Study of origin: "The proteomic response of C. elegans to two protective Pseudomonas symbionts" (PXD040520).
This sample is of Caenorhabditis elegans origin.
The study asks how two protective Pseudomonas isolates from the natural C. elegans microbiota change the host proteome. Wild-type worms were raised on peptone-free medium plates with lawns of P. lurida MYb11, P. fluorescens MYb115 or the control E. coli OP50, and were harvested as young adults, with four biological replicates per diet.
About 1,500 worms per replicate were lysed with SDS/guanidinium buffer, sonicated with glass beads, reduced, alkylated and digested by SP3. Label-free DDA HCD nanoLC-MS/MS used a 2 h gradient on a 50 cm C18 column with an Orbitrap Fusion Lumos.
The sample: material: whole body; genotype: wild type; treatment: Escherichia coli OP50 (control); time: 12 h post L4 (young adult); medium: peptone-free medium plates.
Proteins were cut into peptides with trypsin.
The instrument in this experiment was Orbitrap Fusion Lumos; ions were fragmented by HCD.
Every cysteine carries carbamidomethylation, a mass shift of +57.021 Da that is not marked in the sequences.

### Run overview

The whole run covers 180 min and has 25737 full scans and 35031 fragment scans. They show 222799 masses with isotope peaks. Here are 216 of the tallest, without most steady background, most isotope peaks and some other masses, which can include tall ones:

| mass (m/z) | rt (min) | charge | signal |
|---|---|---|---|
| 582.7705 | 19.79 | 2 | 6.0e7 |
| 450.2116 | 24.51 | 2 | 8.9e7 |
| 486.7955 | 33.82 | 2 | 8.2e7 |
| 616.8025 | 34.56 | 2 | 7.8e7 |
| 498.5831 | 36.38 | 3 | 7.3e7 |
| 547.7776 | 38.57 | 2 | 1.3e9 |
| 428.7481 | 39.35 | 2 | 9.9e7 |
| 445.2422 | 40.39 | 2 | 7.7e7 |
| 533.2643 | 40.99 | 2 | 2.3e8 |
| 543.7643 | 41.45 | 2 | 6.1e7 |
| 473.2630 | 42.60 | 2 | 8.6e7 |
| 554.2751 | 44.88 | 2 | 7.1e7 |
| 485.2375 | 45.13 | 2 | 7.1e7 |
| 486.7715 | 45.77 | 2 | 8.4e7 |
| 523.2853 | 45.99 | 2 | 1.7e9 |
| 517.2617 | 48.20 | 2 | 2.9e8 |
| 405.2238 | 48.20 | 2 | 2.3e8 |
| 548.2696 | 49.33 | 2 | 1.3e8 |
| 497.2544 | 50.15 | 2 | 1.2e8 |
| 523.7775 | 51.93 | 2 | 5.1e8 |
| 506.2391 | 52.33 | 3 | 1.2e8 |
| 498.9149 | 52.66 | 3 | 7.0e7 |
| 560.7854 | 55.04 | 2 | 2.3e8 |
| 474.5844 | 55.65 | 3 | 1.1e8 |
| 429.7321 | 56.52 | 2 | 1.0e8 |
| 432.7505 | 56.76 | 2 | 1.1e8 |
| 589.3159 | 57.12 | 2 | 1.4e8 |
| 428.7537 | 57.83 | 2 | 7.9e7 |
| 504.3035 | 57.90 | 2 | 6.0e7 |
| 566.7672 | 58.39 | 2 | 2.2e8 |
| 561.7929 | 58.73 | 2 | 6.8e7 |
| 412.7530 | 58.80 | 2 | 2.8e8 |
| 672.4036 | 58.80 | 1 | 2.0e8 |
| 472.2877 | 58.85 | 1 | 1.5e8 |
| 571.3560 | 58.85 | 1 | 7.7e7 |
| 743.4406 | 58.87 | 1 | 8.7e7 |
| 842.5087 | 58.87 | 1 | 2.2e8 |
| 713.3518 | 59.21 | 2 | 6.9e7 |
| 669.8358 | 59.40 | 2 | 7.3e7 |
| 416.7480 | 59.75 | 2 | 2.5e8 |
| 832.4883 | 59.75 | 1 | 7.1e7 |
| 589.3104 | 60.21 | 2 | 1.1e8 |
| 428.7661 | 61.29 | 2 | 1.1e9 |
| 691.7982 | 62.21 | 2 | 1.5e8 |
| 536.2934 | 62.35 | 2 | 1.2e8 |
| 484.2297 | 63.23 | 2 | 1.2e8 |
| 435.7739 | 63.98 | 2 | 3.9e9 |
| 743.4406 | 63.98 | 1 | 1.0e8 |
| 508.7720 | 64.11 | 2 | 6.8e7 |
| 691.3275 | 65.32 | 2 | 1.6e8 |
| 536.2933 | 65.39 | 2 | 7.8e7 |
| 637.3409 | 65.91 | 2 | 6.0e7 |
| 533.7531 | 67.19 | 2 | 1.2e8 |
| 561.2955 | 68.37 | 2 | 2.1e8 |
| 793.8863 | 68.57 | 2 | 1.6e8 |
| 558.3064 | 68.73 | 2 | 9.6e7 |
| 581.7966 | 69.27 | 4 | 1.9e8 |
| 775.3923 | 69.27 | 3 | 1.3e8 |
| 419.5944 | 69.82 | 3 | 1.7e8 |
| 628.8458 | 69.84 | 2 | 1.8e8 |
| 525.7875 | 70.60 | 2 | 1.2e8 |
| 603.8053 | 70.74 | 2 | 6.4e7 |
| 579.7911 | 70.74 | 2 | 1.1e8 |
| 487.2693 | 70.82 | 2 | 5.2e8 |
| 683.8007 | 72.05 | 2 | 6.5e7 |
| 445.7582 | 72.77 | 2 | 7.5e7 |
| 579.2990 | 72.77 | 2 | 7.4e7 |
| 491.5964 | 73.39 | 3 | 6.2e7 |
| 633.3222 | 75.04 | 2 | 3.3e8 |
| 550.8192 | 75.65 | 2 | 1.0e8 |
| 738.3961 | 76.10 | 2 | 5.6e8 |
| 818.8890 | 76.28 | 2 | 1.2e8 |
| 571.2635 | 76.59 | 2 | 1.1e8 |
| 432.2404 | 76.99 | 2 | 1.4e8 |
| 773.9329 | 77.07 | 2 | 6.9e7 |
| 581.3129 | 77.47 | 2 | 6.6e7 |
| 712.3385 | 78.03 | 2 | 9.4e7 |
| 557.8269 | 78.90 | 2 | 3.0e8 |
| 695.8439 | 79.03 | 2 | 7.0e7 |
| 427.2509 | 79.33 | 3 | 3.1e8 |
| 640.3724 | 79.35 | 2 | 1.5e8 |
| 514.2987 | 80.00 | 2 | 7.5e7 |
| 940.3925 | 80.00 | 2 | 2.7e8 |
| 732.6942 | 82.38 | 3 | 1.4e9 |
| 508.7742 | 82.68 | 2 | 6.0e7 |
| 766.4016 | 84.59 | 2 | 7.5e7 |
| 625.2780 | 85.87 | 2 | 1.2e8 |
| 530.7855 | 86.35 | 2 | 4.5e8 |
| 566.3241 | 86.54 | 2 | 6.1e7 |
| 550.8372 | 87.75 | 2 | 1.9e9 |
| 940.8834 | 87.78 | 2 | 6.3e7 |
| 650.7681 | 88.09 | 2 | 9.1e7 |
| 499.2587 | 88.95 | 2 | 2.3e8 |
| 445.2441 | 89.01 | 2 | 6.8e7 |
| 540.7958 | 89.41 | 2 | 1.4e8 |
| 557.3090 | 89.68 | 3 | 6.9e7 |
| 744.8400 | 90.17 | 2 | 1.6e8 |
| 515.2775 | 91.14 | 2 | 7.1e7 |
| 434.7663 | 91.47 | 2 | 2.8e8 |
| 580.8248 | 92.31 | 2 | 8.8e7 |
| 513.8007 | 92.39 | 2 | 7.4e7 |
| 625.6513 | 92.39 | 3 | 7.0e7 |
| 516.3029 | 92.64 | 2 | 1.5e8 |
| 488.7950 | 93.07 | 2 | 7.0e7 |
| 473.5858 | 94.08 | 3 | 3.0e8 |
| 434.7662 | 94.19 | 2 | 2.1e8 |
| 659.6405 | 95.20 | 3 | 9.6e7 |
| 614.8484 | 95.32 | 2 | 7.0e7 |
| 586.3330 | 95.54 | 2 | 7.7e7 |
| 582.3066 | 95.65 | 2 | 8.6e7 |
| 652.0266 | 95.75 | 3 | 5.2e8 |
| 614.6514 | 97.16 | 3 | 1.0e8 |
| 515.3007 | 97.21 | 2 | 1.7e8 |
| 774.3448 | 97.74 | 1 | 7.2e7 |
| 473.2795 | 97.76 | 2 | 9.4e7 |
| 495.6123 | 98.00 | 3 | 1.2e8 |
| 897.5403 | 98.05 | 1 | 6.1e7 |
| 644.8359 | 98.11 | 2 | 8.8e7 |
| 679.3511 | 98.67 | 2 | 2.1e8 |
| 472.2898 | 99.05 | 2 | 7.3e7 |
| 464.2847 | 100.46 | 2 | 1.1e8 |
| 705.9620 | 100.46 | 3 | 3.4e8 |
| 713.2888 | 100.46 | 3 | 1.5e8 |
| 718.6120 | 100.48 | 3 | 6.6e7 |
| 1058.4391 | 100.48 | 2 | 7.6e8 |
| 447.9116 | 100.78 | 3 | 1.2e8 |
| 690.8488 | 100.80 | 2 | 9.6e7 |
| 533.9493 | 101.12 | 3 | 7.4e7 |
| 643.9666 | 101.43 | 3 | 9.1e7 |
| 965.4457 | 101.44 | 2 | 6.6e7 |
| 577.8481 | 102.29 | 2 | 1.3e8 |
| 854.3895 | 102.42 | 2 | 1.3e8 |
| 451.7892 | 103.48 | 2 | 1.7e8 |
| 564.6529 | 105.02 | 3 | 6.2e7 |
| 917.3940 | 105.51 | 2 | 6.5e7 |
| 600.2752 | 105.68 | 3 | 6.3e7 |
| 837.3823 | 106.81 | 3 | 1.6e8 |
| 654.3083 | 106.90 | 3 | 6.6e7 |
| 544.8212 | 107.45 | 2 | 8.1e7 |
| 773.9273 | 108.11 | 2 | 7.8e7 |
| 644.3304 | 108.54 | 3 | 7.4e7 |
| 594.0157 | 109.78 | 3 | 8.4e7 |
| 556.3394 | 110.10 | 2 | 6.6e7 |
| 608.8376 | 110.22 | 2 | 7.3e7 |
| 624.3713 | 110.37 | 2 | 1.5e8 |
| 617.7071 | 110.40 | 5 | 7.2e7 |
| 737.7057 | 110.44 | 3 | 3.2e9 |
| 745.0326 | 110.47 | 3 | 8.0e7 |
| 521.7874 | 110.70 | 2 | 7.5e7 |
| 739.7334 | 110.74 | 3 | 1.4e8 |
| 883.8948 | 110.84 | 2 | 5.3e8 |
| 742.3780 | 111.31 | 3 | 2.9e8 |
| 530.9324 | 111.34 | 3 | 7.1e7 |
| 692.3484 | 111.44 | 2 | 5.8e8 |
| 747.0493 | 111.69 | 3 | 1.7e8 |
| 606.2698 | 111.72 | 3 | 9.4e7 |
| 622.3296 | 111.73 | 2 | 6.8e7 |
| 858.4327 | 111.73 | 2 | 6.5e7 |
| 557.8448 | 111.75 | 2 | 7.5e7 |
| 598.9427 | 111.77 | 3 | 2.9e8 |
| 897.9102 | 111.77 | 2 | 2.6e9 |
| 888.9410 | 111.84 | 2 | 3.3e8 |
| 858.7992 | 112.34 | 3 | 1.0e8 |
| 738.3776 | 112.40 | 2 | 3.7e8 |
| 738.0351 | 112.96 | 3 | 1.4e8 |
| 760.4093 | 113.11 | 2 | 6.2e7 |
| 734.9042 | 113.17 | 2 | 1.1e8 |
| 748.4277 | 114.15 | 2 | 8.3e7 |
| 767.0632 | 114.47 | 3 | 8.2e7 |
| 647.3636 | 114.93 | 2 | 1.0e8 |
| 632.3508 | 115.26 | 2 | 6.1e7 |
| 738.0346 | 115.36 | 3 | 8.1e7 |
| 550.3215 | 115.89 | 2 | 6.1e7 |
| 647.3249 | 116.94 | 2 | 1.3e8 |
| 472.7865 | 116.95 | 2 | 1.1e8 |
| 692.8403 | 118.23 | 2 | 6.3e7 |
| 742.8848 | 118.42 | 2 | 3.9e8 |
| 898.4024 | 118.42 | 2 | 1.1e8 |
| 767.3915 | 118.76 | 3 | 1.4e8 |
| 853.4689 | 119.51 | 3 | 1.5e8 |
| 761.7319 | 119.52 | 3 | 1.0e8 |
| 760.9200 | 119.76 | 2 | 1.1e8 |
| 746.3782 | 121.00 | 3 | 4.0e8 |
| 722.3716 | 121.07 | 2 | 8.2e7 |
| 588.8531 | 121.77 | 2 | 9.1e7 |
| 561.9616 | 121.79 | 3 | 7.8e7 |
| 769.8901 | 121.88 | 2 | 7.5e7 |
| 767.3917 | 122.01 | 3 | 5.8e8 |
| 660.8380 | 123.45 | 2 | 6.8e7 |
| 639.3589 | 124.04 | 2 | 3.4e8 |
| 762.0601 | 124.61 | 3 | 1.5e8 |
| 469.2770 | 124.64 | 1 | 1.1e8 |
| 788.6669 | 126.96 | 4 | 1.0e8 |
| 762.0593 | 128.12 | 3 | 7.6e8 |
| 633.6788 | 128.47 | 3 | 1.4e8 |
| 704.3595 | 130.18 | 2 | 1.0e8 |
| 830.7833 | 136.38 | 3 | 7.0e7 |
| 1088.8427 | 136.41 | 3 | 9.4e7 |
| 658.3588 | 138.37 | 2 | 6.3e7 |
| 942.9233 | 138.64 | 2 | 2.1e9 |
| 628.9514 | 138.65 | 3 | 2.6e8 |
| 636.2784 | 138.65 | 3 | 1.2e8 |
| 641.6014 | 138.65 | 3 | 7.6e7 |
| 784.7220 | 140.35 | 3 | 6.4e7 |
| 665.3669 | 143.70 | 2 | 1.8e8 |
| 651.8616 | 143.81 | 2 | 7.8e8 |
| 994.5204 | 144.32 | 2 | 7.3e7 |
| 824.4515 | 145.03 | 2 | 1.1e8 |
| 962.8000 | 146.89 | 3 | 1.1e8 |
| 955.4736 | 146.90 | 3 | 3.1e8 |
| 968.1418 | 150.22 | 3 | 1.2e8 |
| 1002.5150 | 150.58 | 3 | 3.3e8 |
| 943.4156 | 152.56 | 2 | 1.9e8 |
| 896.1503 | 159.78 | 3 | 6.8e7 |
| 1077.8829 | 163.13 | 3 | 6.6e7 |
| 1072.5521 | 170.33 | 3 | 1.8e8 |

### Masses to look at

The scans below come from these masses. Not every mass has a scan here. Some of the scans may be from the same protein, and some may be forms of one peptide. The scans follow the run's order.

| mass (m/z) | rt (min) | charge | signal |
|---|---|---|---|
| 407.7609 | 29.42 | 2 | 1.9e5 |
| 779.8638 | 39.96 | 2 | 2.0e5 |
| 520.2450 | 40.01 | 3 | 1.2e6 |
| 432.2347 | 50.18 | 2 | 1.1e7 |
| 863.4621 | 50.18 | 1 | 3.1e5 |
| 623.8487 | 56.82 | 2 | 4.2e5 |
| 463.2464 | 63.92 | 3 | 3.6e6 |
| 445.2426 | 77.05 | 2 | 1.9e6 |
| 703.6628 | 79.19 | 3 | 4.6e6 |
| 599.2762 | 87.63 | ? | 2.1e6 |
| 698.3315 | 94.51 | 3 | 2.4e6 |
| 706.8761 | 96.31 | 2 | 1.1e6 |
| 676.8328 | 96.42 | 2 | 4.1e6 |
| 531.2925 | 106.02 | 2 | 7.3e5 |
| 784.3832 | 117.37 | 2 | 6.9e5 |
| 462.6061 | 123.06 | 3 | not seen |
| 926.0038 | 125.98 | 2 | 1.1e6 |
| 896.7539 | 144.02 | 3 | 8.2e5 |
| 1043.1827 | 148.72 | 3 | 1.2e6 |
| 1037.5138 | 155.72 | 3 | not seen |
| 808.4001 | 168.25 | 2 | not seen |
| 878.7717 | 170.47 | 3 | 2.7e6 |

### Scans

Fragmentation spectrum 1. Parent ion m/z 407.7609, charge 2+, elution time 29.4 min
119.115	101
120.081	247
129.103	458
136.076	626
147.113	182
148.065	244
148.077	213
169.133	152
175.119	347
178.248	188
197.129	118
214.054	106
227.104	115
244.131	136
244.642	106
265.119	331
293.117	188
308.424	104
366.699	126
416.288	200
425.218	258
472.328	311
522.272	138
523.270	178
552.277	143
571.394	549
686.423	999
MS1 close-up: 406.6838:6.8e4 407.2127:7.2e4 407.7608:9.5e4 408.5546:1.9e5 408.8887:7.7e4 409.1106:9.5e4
Proposed sequence: KDVIIAR
P(correct): 0.90
Close rivals: -
From: Serine/threonine-protein kinase akt-1 (akt-1, Q17941) (or a close relative)
Identified fragments: 175.12 y1 +R | 472.33 y4 +IIA | 571.39 y5 +V | 686.42 y6 +D | 244.13 b2 +KD | 227.10 b2-NH3

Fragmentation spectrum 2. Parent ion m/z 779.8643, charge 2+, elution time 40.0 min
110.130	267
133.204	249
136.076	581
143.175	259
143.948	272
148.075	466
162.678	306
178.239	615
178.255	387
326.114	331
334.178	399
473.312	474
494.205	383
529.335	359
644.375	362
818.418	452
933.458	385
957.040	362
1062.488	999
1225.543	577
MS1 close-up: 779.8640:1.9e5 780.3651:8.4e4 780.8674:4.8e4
Proposed sequence: IGYYEDCGQPTKK
P(correct): 0.90
Close rivals: -
From: lysozyme (ilys-5, Q19698)
Identified fragments: 473.31 y4 | 818.42 y7 +CGQ | 933.46 y8 +D | 1062.49 y9 +E | 1225.54 y10 +Y | 334.18 b3 +IGY | 136.08 imm(Y)

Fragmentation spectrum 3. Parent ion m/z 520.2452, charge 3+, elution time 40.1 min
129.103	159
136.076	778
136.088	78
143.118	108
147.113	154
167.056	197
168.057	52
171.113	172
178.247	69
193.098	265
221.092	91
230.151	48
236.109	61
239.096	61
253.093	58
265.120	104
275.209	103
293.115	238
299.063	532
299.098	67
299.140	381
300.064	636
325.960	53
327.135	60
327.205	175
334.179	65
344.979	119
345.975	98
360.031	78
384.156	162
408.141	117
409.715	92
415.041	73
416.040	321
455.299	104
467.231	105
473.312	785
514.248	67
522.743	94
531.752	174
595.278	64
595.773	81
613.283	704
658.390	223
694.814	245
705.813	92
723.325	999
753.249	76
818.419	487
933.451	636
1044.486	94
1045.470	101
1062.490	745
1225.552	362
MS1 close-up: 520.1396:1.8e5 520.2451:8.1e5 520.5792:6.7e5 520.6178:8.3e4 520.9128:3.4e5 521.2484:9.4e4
Same neutral mass as scan 2, at another charge and at about the same time. The peaks in common include scan 2's b3, y4, y7, y8, y9 and y10.
Proposed sequence: IGYYEDCGQPTKK
P(correct): 0.99
Close rivals: -
From: lysozyme (ilys-5, Q19698)
Identified fragments: 147.11 y1 +K | 275.21 y2 +K | 473.31 y4 +PT | 658.39 y6 +GQ | 818.42 y7 +C | 409.72 y7(2+) | 933.45 y8 +D | 467.23 y8(2+) | 1062.49 y9 +E | 531.75 y9(2+) | 1225.55 y10 +Y | 613.28 y10(2+) | 694.81 y11(2+) +Y | 723.33 y12(2+) +G | 171.11 b2 +IG | 334.18 b3 +Y | 129.10 y1-H2O | 455.30 y4-H2O | 1044.49 y9-H2O | 1045.47 y9-NH3 | 522.74 y9-H2O(2+) | 143.12 a2 | 514.25 precursor-H2O(3+) | 193.10 internal-GY-CO | 221.09 internal-GY | 230.15 internal-TK | 265.12 internal-YE-CO | 293.12 internal-YE | 299.14 internal-YY-CO | 327.14 internal-YY | 327.21 internal-PTK | 384.16 internal-GYY | 408.14 internal-YED | 136.08 imm(Y)

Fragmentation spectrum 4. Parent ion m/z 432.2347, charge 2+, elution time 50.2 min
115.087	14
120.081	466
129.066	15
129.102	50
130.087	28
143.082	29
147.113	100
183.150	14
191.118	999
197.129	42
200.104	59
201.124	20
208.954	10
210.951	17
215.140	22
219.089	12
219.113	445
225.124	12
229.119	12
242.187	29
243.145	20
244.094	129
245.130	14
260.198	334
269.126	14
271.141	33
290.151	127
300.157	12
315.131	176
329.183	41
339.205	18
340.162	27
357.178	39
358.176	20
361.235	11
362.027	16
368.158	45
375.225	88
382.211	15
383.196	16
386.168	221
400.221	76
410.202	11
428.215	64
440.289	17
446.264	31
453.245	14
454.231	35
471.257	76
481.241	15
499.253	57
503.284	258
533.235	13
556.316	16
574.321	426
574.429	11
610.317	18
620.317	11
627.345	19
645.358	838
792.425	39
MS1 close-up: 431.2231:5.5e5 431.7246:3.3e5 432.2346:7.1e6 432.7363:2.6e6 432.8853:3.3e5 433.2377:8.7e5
Proposed sequence: AFAAGADIK
P(correct): 0.99
Close rivals: -
From: Probable enoyl-CoA hydratase, mitochondrial (ech-6, P34559)
Identified fragments: 147.11 y1 +K | 260.20 y2 +I | 375.23 y3 +D | 446.26 y4 +A | 503.28 y5 +G | 574.32 y6 +A | 645.36 y7 +A | 792.43 y8 +F | 219.11 b2 +AF | 290.15 b3 +A | 129.10 y1-H2O | 130.09 y1-NH3 | 242.19 y2-H2O | 556.32 y6-H2O | 627.35 y7-H2O | 191.12 a2 | 115.09 internal-AA-CO | 129.07 internal-AG | 143.08 internal-AA | 200.10 internal-AAG | 201.12 internal-DI-CO | 229.12 internal-DI | 244.09 internal-GAD | 271.14 internal-AAGA | 300.16 internal-ADI | 315.13 internal-AGAD | 357.18 internal-GADI | 120.08 imm(F)

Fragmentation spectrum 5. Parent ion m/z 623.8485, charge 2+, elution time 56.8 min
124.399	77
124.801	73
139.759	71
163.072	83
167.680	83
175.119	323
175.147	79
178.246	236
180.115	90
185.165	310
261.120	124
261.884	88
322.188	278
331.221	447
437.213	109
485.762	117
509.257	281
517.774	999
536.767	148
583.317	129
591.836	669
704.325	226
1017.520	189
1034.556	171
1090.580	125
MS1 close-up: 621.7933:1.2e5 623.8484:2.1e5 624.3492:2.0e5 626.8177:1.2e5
Proposed sequence: none found

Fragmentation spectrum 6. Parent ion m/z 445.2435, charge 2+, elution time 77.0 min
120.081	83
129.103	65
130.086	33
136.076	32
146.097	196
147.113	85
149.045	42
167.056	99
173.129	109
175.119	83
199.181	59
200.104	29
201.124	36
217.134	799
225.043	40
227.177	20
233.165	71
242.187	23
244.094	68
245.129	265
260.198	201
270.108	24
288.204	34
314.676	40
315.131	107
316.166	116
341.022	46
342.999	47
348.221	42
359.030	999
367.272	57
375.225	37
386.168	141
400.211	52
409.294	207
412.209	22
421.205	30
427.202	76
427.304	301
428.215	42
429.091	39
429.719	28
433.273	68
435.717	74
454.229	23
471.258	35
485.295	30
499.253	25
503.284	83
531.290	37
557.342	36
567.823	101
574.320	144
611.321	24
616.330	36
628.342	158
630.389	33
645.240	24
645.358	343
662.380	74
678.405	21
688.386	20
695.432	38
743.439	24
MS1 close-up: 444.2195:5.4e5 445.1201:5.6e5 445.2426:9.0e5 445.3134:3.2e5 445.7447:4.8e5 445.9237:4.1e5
Relative to scan 4, the neutral mass is about 26.02 Da heavier. Shared peaks include that scan's y1, y2, y3, y5, y6 and y7. Shifted by that mass: that scan's b2 to 245.13, b3 to 316.17.
Proposed sequence: [+26.0157]-AFAAGADIK
P(correct): 0.85
Close rivals: -
From: Probable enoyl-CoA hydratase, mitochondrial (ech-6, P34559)
Identified fragments: 147.11 y1 +K | 260.20 y2 +I | 375.23 y3 +D | 503.28 y5 +GA | 574.32 y6 +A | 645.36 y7 +A | 245.13 b2 +[+26.0157]-AF | 316.17 b3 +A | 129.10 y1-H2O | 130.09 y1-NH3 | 242.19 y2-H2O | 217.13 a2 | 200.10 internal-AAG | 244.09 internal-GAD | 315.13 internal-AGAD | 120.08 imm(F)

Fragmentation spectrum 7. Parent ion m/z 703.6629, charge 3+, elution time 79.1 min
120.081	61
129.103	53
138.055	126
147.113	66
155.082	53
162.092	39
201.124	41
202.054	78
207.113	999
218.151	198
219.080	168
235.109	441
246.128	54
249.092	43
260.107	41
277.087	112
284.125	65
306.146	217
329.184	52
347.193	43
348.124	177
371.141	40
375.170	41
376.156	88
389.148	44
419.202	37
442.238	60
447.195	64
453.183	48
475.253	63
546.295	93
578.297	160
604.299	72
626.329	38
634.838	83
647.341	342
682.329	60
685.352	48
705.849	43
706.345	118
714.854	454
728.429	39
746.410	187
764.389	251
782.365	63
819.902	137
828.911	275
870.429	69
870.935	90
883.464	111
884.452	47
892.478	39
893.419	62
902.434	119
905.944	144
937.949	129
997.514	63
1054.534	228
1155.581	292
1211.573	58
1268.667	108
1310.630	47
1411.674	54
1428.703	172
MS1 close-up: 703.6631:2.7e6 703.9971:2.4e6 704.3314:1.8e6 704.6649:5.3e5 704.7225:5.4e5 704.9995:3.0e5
Proposed sequence: SFAM[+15.9949]EVCLTGNHVTAQEAK
P(correct): 0.99
Close rivals: -
From: Probable enoyl-CoA hydratase, mitochondrial (ech-6, P34559)
Identified fragments: 147.11 y1 +K | 218.15 y2 +A | 347.19 y3 +E | 475.25 y4 +Q | 546.30 y5 +A | 647.34 y6 +T | 746.41 y7 +V | 883.46 y8 +H | 442.24 y8(2+) | 997.51 y9 +N | 1054.53 y10 +G | 1155.58 y11 +T | 578.30 y11(2+) | 1268.67 y12 +L | 634.84 y12(2+) | 1428.70 y13 +C | 714.85 y13(2+) | 764.39 y14(2+) +V | 828.91 y15(2+) +E | 902.43 y16(2+) +M[+15.9949] | 937.95 y17(2+) +A | 235.11 b2 +SF | 306.15 b3 +A | 453.18 b4 +M[+15.9949] | 129.10 y1-H2O | 201.12 y2-NH3 | 329.18 y3-H2O | 626.33 y12-NH3(2+) | 1411.67 y13-NH3 | 705.85 y13-H2O(2+) | 706.35 y13-NH3(2+) | 819.90 y15-H2O(2+) | 870.43 y16-CH4SO(2+) | 893.42 y16-H2O(2+) | 905.94 y17-CH4SO(2+) | 207.11 a2 | 219.08 internal-AM[+15.9949] | 249.09 internal-M[+15.9949]E-CO | 260.11 internal-VC | 277.09 internal-M[+15.9949]E | 348.12 internal-AM[+15.9949]E | 375.17 internal-CLT | 376.16 internal-M[+15.9949]EV | 447.20 internal-AM[+15.9949]EV | 120.08 imm(F) | 870.94 y16-CH4SO(2+) iso1

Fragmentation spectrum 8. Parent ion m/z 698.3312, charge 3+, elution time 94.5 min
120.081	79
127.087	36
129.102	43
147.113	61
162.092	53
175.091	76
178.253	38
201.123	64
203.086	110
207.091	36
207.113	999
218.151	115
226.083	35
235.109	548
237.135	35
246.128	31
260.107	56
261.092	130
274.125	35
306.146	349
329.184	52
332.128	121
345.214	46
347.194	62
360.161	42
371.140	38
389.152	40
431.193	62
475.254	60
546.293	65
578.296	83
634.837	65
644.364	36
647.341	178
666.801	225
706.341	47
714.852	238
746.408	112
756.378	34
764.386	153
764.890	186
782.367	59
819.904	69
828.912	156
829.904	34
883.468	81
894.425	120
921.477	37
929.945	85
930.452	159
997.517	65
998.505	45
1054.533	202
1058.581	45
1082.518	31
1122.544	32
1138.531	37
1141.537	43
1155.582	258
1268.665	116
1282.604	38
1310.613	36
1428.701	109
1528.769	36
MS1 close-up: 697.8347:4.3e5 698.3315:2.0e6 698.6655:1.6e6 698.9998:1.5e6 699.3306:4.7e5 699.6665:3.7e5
Compared with scan 7, the neutral mass is about 16.00 Da lighter. Shared peaks include scan 7's y11, y11(2+), y12, y12(2+), y13, y13(2+), y14(2+) and y15(2+). Moved by the same mass, divided by the ion's charge: that scan's y16(2+) to 894.43, y17(2+) to 929.95.
Proposed sequence: SFAMEVCLTGNHVTAQEAK
P(correct): 0.99
Close rivals: -
From: Probable enoyl-CoA hydratase, mitochondrial (ech-6, P34559)
Identified fragments: 147.11 y1 +K | 218.15 y2 +A | 347.19 y3 +E | 475.25 y4 +Q | 546.29 y5 +A | 647.34 y6 +T | 746.41 y7 +V | 883.47 y8 +H | 997.52 y9 +N | 1054.53 y10 +G | 1155.58 y11 +T | 578.30 y11(2+) | 1268.67 y12 +L | 634.84 y12(2+) | 1428.70 y13 +C | 714.85 y13(2+) | 764.39 y14(2+) +V | 828.91 y15(2+) +E | 894.43 y16(2+) +M | 929.95 y17(2+) +A | 235.11 b2 +SF | 306.15 b3 +A | 129.10 y1-H2O | 201.12 y2-NH3 | 329.18 y3-H2O | 706.34 y13-NH3(2+) | 819.90 y15-H2O(2+) | 207.11 a2 | 175.09 internal-AM-CO | 203.09 internal-AM | 237.14 internal-HV | 246.13 internal-CL-CO | 260.11 internal-VC | 261.09 internal-ME | 274.13 internal-CL | 332.13 internal-AME | 360.16 internal-MEV | 371.14 internal-EVC-H2O | 389.15 internal-EVC | 120.08 imm(F) | 764.89 y14(2+) iso1 | 930.45 y17(2+) iso1

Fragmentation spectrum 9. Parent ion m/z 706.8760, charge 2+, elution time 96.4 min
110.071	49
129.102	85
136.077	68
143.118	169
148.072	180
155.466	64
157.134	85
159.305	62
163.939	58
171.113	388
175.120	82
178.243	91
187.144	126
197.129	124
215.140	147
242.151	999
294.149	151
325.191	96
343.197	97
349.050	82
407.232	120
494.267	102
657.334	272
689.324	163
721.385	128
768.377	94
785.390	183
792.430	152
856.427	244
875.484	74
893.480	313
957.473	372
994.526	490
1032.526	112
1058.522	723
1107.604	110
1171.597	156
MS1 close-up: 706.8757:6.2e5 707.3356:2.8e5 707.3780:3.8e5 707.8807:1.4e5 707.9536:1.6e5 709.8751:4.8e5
Proposed sequence: GLALTTAQYSLM[+15.9949]K
P(correct): 0.99
Close rivals: -
From: K+/Cl-Cotransporter (kcc-1, S6FWN4)
Identified fragments: 294.15 y2 +M[+15.9949]K | 407.23 y3 +L | 494.27 y4 +S | 657.33 y5 +Y | 785.39 y6 +Q | 856.43 y7 +A | 957.47 y8 +T | 1058.52 y9 +T | 1171.60 y10 +L | 171.11 b2 +GL | 242.15 b3 +A | 129.10 y1-H2O | 721.39 y6-CH4SO | 792.43 y7-CH4SO | 893.48 y8-CH4SO | 994.53 y9-CH4SO | 1107.60 y10-CH4SO | 143.12 a2 | 187.14 internal-LT-CO | 197.13 internal-LT-H2O | 215.14 internal-LT | 136.08 imm(Y)

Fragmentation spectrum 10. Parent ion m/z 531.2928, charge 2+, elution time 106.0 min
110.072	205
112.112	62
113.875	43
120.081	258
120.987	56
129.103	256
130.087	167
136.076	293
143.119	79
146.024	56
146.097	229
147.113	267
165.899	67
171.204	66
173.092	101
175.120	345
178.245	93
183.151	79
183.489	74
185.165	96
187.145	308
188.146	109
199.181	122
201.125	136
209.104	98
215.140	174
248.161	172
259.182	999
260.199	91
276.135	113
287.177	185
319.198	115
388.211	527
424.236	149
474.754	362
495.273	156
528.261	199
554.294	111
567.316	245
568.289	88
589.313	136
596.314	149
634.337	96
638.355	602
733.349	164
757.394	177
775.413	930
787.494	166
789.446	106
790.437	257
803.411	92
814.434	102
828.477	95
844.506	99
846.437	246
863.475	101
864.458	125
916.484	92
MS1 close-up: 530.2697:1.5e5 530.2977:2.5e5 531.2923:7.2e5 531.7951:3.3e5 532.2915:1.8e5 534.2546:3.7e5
Proposed sequence: [+26.0157]-LFHATFATK
P(correct): 0.75
Close rivals: -
From: Probable enoyl-CoA hydratase, mitochondrial (ech-6, P34559), if the peptide is right
Identified fragments: 147.11 y1 +K | 248.16 y2 +T | 319.20 y3 +A | 567.32 y5 +TF | 638.36 y6 +A | 775.41 y7 +H | 388.21 y7(2+) | 287.18 b2 +[+26.0157]-LF | 424.24 b3 +H | 495.27 b4 +A | 596.31 b5 +T | 814.43 b7 +FA | 129.10 y1-H2O | 130.09 y1-NH3 | 757.39 y7-H2O | 112.11 a1 | 259.18 a2 | 173.09 internal-AT | 209.10 internal-HA | 110.07 imm(H) | 120.08 imm(F)

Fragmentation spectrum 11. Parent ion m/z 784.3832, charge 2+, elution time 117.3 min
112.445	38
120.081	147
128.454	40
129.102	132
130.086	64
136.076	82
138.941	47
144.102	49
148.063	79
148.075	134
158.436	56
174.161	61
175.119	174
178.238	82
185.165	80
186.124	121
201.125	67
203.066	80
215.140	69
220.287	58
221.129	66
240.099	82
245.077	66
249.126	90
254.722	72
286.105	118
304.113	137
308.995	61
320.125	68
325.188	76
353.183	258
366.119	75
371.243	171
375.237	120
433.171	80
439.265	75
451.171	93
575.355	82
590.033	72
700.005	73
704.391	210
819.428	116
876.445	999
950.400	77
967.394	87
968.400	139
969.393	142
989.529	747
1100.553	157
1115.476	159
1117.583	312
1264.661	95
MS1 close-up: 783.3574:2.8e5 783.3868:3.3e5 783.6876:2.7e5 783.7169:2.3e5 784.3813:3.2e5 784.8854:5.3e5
Proposed sequence: SDTFQLGDESISLR
P(correct): 0.99
Close rivals: -
From: Probable phosphoribosylformylglycinamidine synthase (pfas-1, Q19311)
Identified fragments: 175.12 y1 +R | 375.24 y3 +SL | 575.36 y5 +SI | 704.39 y6 +E | 819.43 y7 +D | 876.45 y8 +G | 989.53 y9 +L | 1117.58 y10 +Q | 1264.66 y11 +F | 203.07 b2 +SD | 304.11 b3 +T | 1100.55 y10-NH3 | 286.11 b3-H2O | 433.17 b4-H2O | 201.13 internal-SI | 221.13 internal-TF-CO | 245.08 internal-DE | 249.13 internal-TF | 120.08 imm(F)

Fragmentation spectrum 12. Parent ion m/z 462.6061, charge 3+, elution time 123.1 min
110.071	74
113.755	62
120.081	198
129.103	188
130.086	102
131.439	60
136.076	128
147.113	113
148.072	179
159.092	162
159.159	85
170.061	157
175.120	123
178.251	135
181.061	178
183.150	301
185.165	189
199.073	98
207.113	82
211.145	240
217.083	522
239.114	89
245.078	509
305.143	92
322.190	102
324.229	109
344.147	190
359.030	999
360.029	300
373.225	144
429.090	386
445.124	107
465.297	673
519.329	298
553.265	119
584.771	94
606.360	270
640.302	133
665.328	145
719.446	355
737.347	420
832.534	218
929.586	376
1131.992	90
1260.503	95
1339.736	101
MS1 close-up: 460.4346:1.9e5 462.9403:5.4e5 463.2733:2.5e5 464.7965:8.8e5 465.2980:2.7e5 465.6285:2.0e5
Proposed sequence: DEVIPLLSPFKK
P(correct): 0.99
Close rivals: -
From: K+/Cl-Cotransporter (kcc-1, S6FWN4)
Identified fragments: 147.11 y1 +K | 519.33 y4 +PFK | 606.36 y5 +S | 719.45 y6 +L | 832.53 y7 +L | 929.59 y8 +P | 465.30 y8(2+) | 245.08 b2 +DE | 344.15 b3 +V | 129.10 y1-H2O | 130.09 y1-NH3 | 217.08 a2 | 324.23 internal-IPL | 373.23 internal-PFK | 120.08 imm(F)

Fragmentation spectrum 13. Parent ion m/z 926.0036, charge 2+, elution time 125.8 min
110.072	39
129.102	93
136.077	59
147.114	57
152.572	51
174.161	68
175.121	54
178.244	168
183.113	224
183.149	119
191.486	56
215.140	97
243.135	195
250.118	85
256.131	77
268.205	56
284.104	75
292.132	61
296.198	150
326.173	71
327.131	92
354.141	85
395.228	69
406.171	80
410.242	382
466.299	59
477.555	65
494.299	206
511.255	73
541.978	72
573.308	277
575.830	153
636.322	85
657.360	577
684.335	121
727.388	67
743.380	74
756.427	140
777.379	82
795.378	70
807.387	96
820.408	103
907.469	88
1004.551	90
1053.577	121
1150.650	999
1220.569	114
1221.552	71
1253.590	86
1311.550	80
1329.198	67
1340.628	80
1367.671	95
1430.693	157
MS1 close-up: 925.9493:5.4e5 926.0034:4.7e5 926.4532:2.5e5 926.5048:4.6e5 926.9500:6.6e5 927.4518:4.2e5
Proposed sequence: not identified

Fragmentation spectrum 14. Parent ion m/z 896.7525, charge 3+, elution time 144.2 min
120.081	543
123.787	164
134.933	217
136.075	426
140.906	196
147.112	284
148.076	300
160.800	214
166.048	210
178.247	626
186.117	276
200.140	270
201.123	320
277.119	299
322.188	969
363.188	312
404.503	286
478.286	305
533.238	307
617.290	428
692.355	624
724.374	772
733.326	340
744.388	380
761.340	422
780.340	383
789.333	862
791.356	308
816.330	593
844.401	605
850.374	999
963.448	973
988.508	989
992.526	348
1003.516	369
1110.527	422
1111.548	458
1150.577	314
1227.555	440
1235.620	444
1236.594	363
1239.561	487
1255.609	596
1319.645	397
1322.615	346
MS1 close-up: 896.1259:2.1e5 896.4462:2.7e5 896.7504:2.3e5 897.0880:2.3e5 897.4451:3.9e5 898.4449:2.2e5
Proposed sequence: DAGGNHNLALFEEPSM[+15.9949]PFFSSYLK as its M+1 isotope
P(correct): 0.85
Close rivals: -
From: K+/Cl-Cotransporter (kcc-1, S6FWN4)
Identified fragments: 147.11 y1 +K | 744.39 y6 | 988.51 y8 +PF | 1319.65 y11 +PSM[+15.9949] | 850.37 b9 | 963.45 b10 +L | 1110.53 b11 +F | 1239.56 b12 +E | 733.33 b14(2+) +EP | 780.34 y13-H2O(2+) | 761.34 b8-H2O | 120.08 imm(F) | 136.08 imm(Y)

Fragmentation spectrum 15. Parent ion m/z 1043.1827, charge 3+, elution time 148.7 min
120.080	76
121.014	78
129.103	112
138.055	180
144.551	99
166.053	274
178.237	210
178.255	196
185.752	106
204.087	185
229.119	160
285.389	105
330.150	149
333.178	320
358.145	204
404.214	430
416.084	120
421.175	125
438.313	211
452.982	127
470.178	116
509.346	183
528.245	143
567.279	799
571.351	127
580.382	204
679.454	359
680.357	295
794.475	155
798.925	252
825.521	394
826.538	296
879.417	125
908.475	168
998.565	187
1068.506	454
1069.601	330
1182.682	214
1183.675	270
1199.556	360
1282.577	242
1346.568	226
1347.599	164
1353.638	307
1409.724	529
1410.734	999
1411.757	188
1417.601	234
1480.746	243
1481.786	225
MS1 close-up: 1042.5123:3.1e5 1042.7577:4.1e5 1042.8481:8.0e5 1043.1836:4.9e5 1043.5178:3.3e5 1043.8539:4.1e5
Proposed sequence: KPVIAAVN[+0.9840]GFALGGGNELAM[+15.9949]MCDIIYAGEK as its M+1 isotope
P(correct): 0.90
Close rivals: -
From: Probable enoyl-CoA hydratase, mitochondrial (ech-6, P34559)
Identified fragments: 333.18 y3 +GEK | 404.21 y4 +A | 567.28 y5 +Y | 680.36 y6 +I | 908.48 y8 +DI | 1068.51 y9 +C | 1199.56 y10 +M | 1346.57 y11 +M[+15.9949] | 1417.60 y12 +A | 438.31 b4 | 509.35 b5 +A | 580.38 b6 +A | 679.45 b7 +V | 794.48 b8 +N[+0.9840] | 998.57 b10 +GF | 1069.60 b11 +A | 1182.68 b12 +L | 798.93 b17(2+) | 129.10 y1-H2O | 1282.58 y11-CH4SO | 1353.64 b26-NH3(2+) | 229.12 internal-DI | 421.18 internal-YAGE | 120.08 imm(F) | 1183.68 b12 iso1

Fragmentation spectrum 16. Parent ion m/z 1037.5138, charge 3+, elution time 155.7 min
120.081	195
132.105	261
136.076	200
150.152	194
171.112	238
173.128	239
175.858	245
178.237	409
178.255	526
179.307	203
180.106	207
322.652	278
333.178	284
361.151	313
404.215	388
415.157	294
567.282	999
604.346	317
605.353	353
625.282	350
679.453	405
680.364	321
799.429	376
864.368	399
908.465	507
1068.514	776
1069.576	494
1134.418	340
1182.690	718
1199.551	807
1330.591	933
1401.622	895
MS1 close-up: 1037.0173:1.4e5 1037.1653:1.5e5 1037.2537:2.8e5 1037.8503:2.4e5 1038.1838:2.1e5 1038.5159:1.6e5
Proposed sequence: KPVIAAVN[+0.9840]GFALGGGNELAMMCDIIYAGEK
P(correct): 0.90
Close rivals: -
From: Probable enoyl-CoA hydratase, mitochondrial (ech-6, P34559)
Identified fragments: 333.18 y3 +GEK | 404.22 y4 +A | 567.28 y5 +Y | 680.36 y6 +I | 908.47 y8 +DI | 1068.51 y9 +C | 1199.55 y10 +M | 1330.59 y11 +M | 1401.62 y12 +A | 679.45 b7 | 1182.69 b12 | 171.11 internal-AV | 120.08 imm(F) | 136.08 imm(Y)

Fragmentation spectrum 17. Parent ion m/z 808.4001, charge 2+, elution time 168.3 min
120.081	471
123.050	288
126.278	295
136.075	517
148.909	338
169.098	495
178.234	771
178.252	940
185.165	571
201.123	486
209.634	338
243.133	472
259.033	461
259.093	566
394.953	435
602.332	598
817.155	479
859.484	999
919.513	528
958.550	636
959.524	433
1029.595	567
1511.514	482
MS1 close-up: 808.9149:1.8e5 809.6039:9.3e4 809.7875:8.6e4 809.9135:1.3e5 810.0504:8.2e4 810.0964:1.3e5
Proposed sequence: unassigned

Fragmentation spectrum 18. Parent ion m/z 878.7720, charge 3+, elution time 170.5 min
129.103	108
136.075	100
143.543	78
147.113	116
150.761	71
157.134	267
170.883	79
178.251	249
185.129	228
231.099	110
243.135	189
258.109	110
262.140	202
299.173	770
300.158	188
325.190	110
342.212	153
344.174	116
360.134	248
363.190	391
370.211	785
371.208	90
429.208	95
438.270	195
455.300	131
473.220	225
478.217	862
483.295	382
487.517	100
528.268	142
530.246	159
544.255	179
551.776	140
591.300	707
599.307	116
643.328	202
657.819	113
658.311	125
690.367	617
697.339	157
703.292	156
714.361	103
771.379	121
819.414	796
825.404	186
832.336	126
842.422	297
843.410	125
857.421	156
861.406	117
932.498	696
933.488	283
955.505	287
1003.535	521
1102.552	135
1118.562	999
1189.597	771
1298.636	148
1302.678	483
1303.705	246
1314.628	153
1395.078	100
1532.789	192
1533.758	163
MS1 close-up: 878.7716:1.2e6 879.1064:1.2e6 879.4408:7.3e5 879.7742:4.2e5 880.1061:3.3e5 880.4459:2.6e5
Proposed sequence: ALNALCAQLM[+15.9949]TELADALEVLDTDK
P(correct): 0.99
Close rivals: -
From: Probable enoyl-CoA hydratase, mitochondrial (ech-6, P34559)
Identified fragments: 147.11 y1 +K | 262.14 y2 +D | 363.19 y3 +T | 478.22 y4 +D | 591.30 y5 +L | 690.37 y6 +V | 819.41 y7 +E | 932.50 y8 +L | 1003.54 y9 +A | 1118.56 y10 +D | 1189.60 y11 +A | 1302.68 y12 +L | 1532.79 y14 +TE | 185.13 b2 +AL | 299.17 b3 +N | 370.21 b4 +A | 483.30 b5 +L | 643.33 b6 +C | 714.36 b7 +A | 842.42 b8 +Q | 955.51 b9 +L | 1102.55 b10 +M[+15.9949] | 129.10 y1-H2O | 231.10 y4-NH3(2+) | 697.34 b7-NH3 | 825.40 b8-NH3 | 1314.63 b12-H2O | 157.13 a2 | 455.30 a5 | 243.14 internal-EL | 258.11 internal-ADA | 300.16 internal-LAD | 360.13 internal-CAQ | 473.22 internal-LCAQ

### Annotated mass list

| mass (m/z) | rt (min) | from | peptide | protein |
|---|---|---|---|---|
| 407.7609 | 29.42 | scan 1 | KDVIIAR | akt-1 (or a close relative) |
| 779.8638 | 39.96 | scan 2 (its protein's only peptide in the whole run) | IGYYEDCGQPTKK | ilys-5 (rests on one peptide) |
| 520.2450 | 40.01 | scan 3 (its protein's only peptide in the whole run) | IGYYEDCGQPTKK | ilys-5 (rests on one peptide) |
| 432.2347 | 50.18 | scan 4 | AFAAGADIK | ech-6 |
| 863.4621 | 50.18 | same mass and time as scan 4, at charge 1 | AFAAGADIK | ech-6 |
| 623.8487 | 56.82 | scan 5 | unassigned | - |
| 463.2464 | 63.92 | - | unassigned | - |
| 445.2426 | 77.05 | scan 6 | [+26.0157]-AFAAGADIK | ech-6 |
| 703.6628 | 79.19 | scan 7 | SFAM[+15.9949]EVCLTGNHVTAQEAK | ech-6 |
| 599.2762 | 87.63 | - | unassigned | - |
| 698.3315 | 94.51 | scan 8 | SFAMEVCLTGNHVTAQEAK | ech-6 |
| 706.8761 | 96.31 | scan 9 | GLALTTAQYSLM[+15.9949]K | kcc-1 |
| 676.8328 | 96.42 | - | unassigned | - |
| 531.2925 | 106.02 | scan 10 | [+26.0157]-LFHATFATK (uncertain) | ech-6, if the peptide is right |
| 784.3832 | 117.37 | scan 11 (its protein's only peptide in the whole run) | SDTFQLGDESISLR | pfas-1 (rests on one peptide) |
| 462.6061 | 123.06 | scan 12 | DEVIPLLSPFKK | kcc-1 |
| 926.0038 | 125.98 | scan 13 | unassigned | - |
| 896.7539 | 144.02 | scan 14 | DAGGNHNLALFEEPSM[+15.9949]PFFSSYLK as its M+1 isotope | kcc-1 |
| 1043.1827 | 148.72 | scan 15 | KPVIAAVN[+0.9840]GFALGGGNELAM[+15.9949]MCDIIYAGEK as its M+1 isotope | ech-6 |
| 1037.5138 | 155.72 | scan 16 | KPVIAAVN[+0.9840]GFALGGGNELAMMCDIIYAGEK | ech-6 |
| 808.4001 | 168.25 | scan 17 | unassigned | - |
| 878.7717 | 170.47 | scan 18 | ALNALCAQLM[+15.9949]TELADALEVLDTDK | ech-6 |

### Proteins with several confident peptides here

- Scans 4, 6, 7, 8, 15, 16 and 18: 4 peptides of Probable enoyl-CoA hydratase, mitochondrial (ech-6, P34559). These scans cover residues 55-78, 91-99, 126-155 and 184-202 of its 288 residues. Scan 10 may belong here too.
- Scans 9, 12 and 14: 3 peptides of K+/Cl-Cotransporter (kcc-1, S6FWN4). These scans cover residues 139-162, 598-609 and 729-741 of its 1156 residues.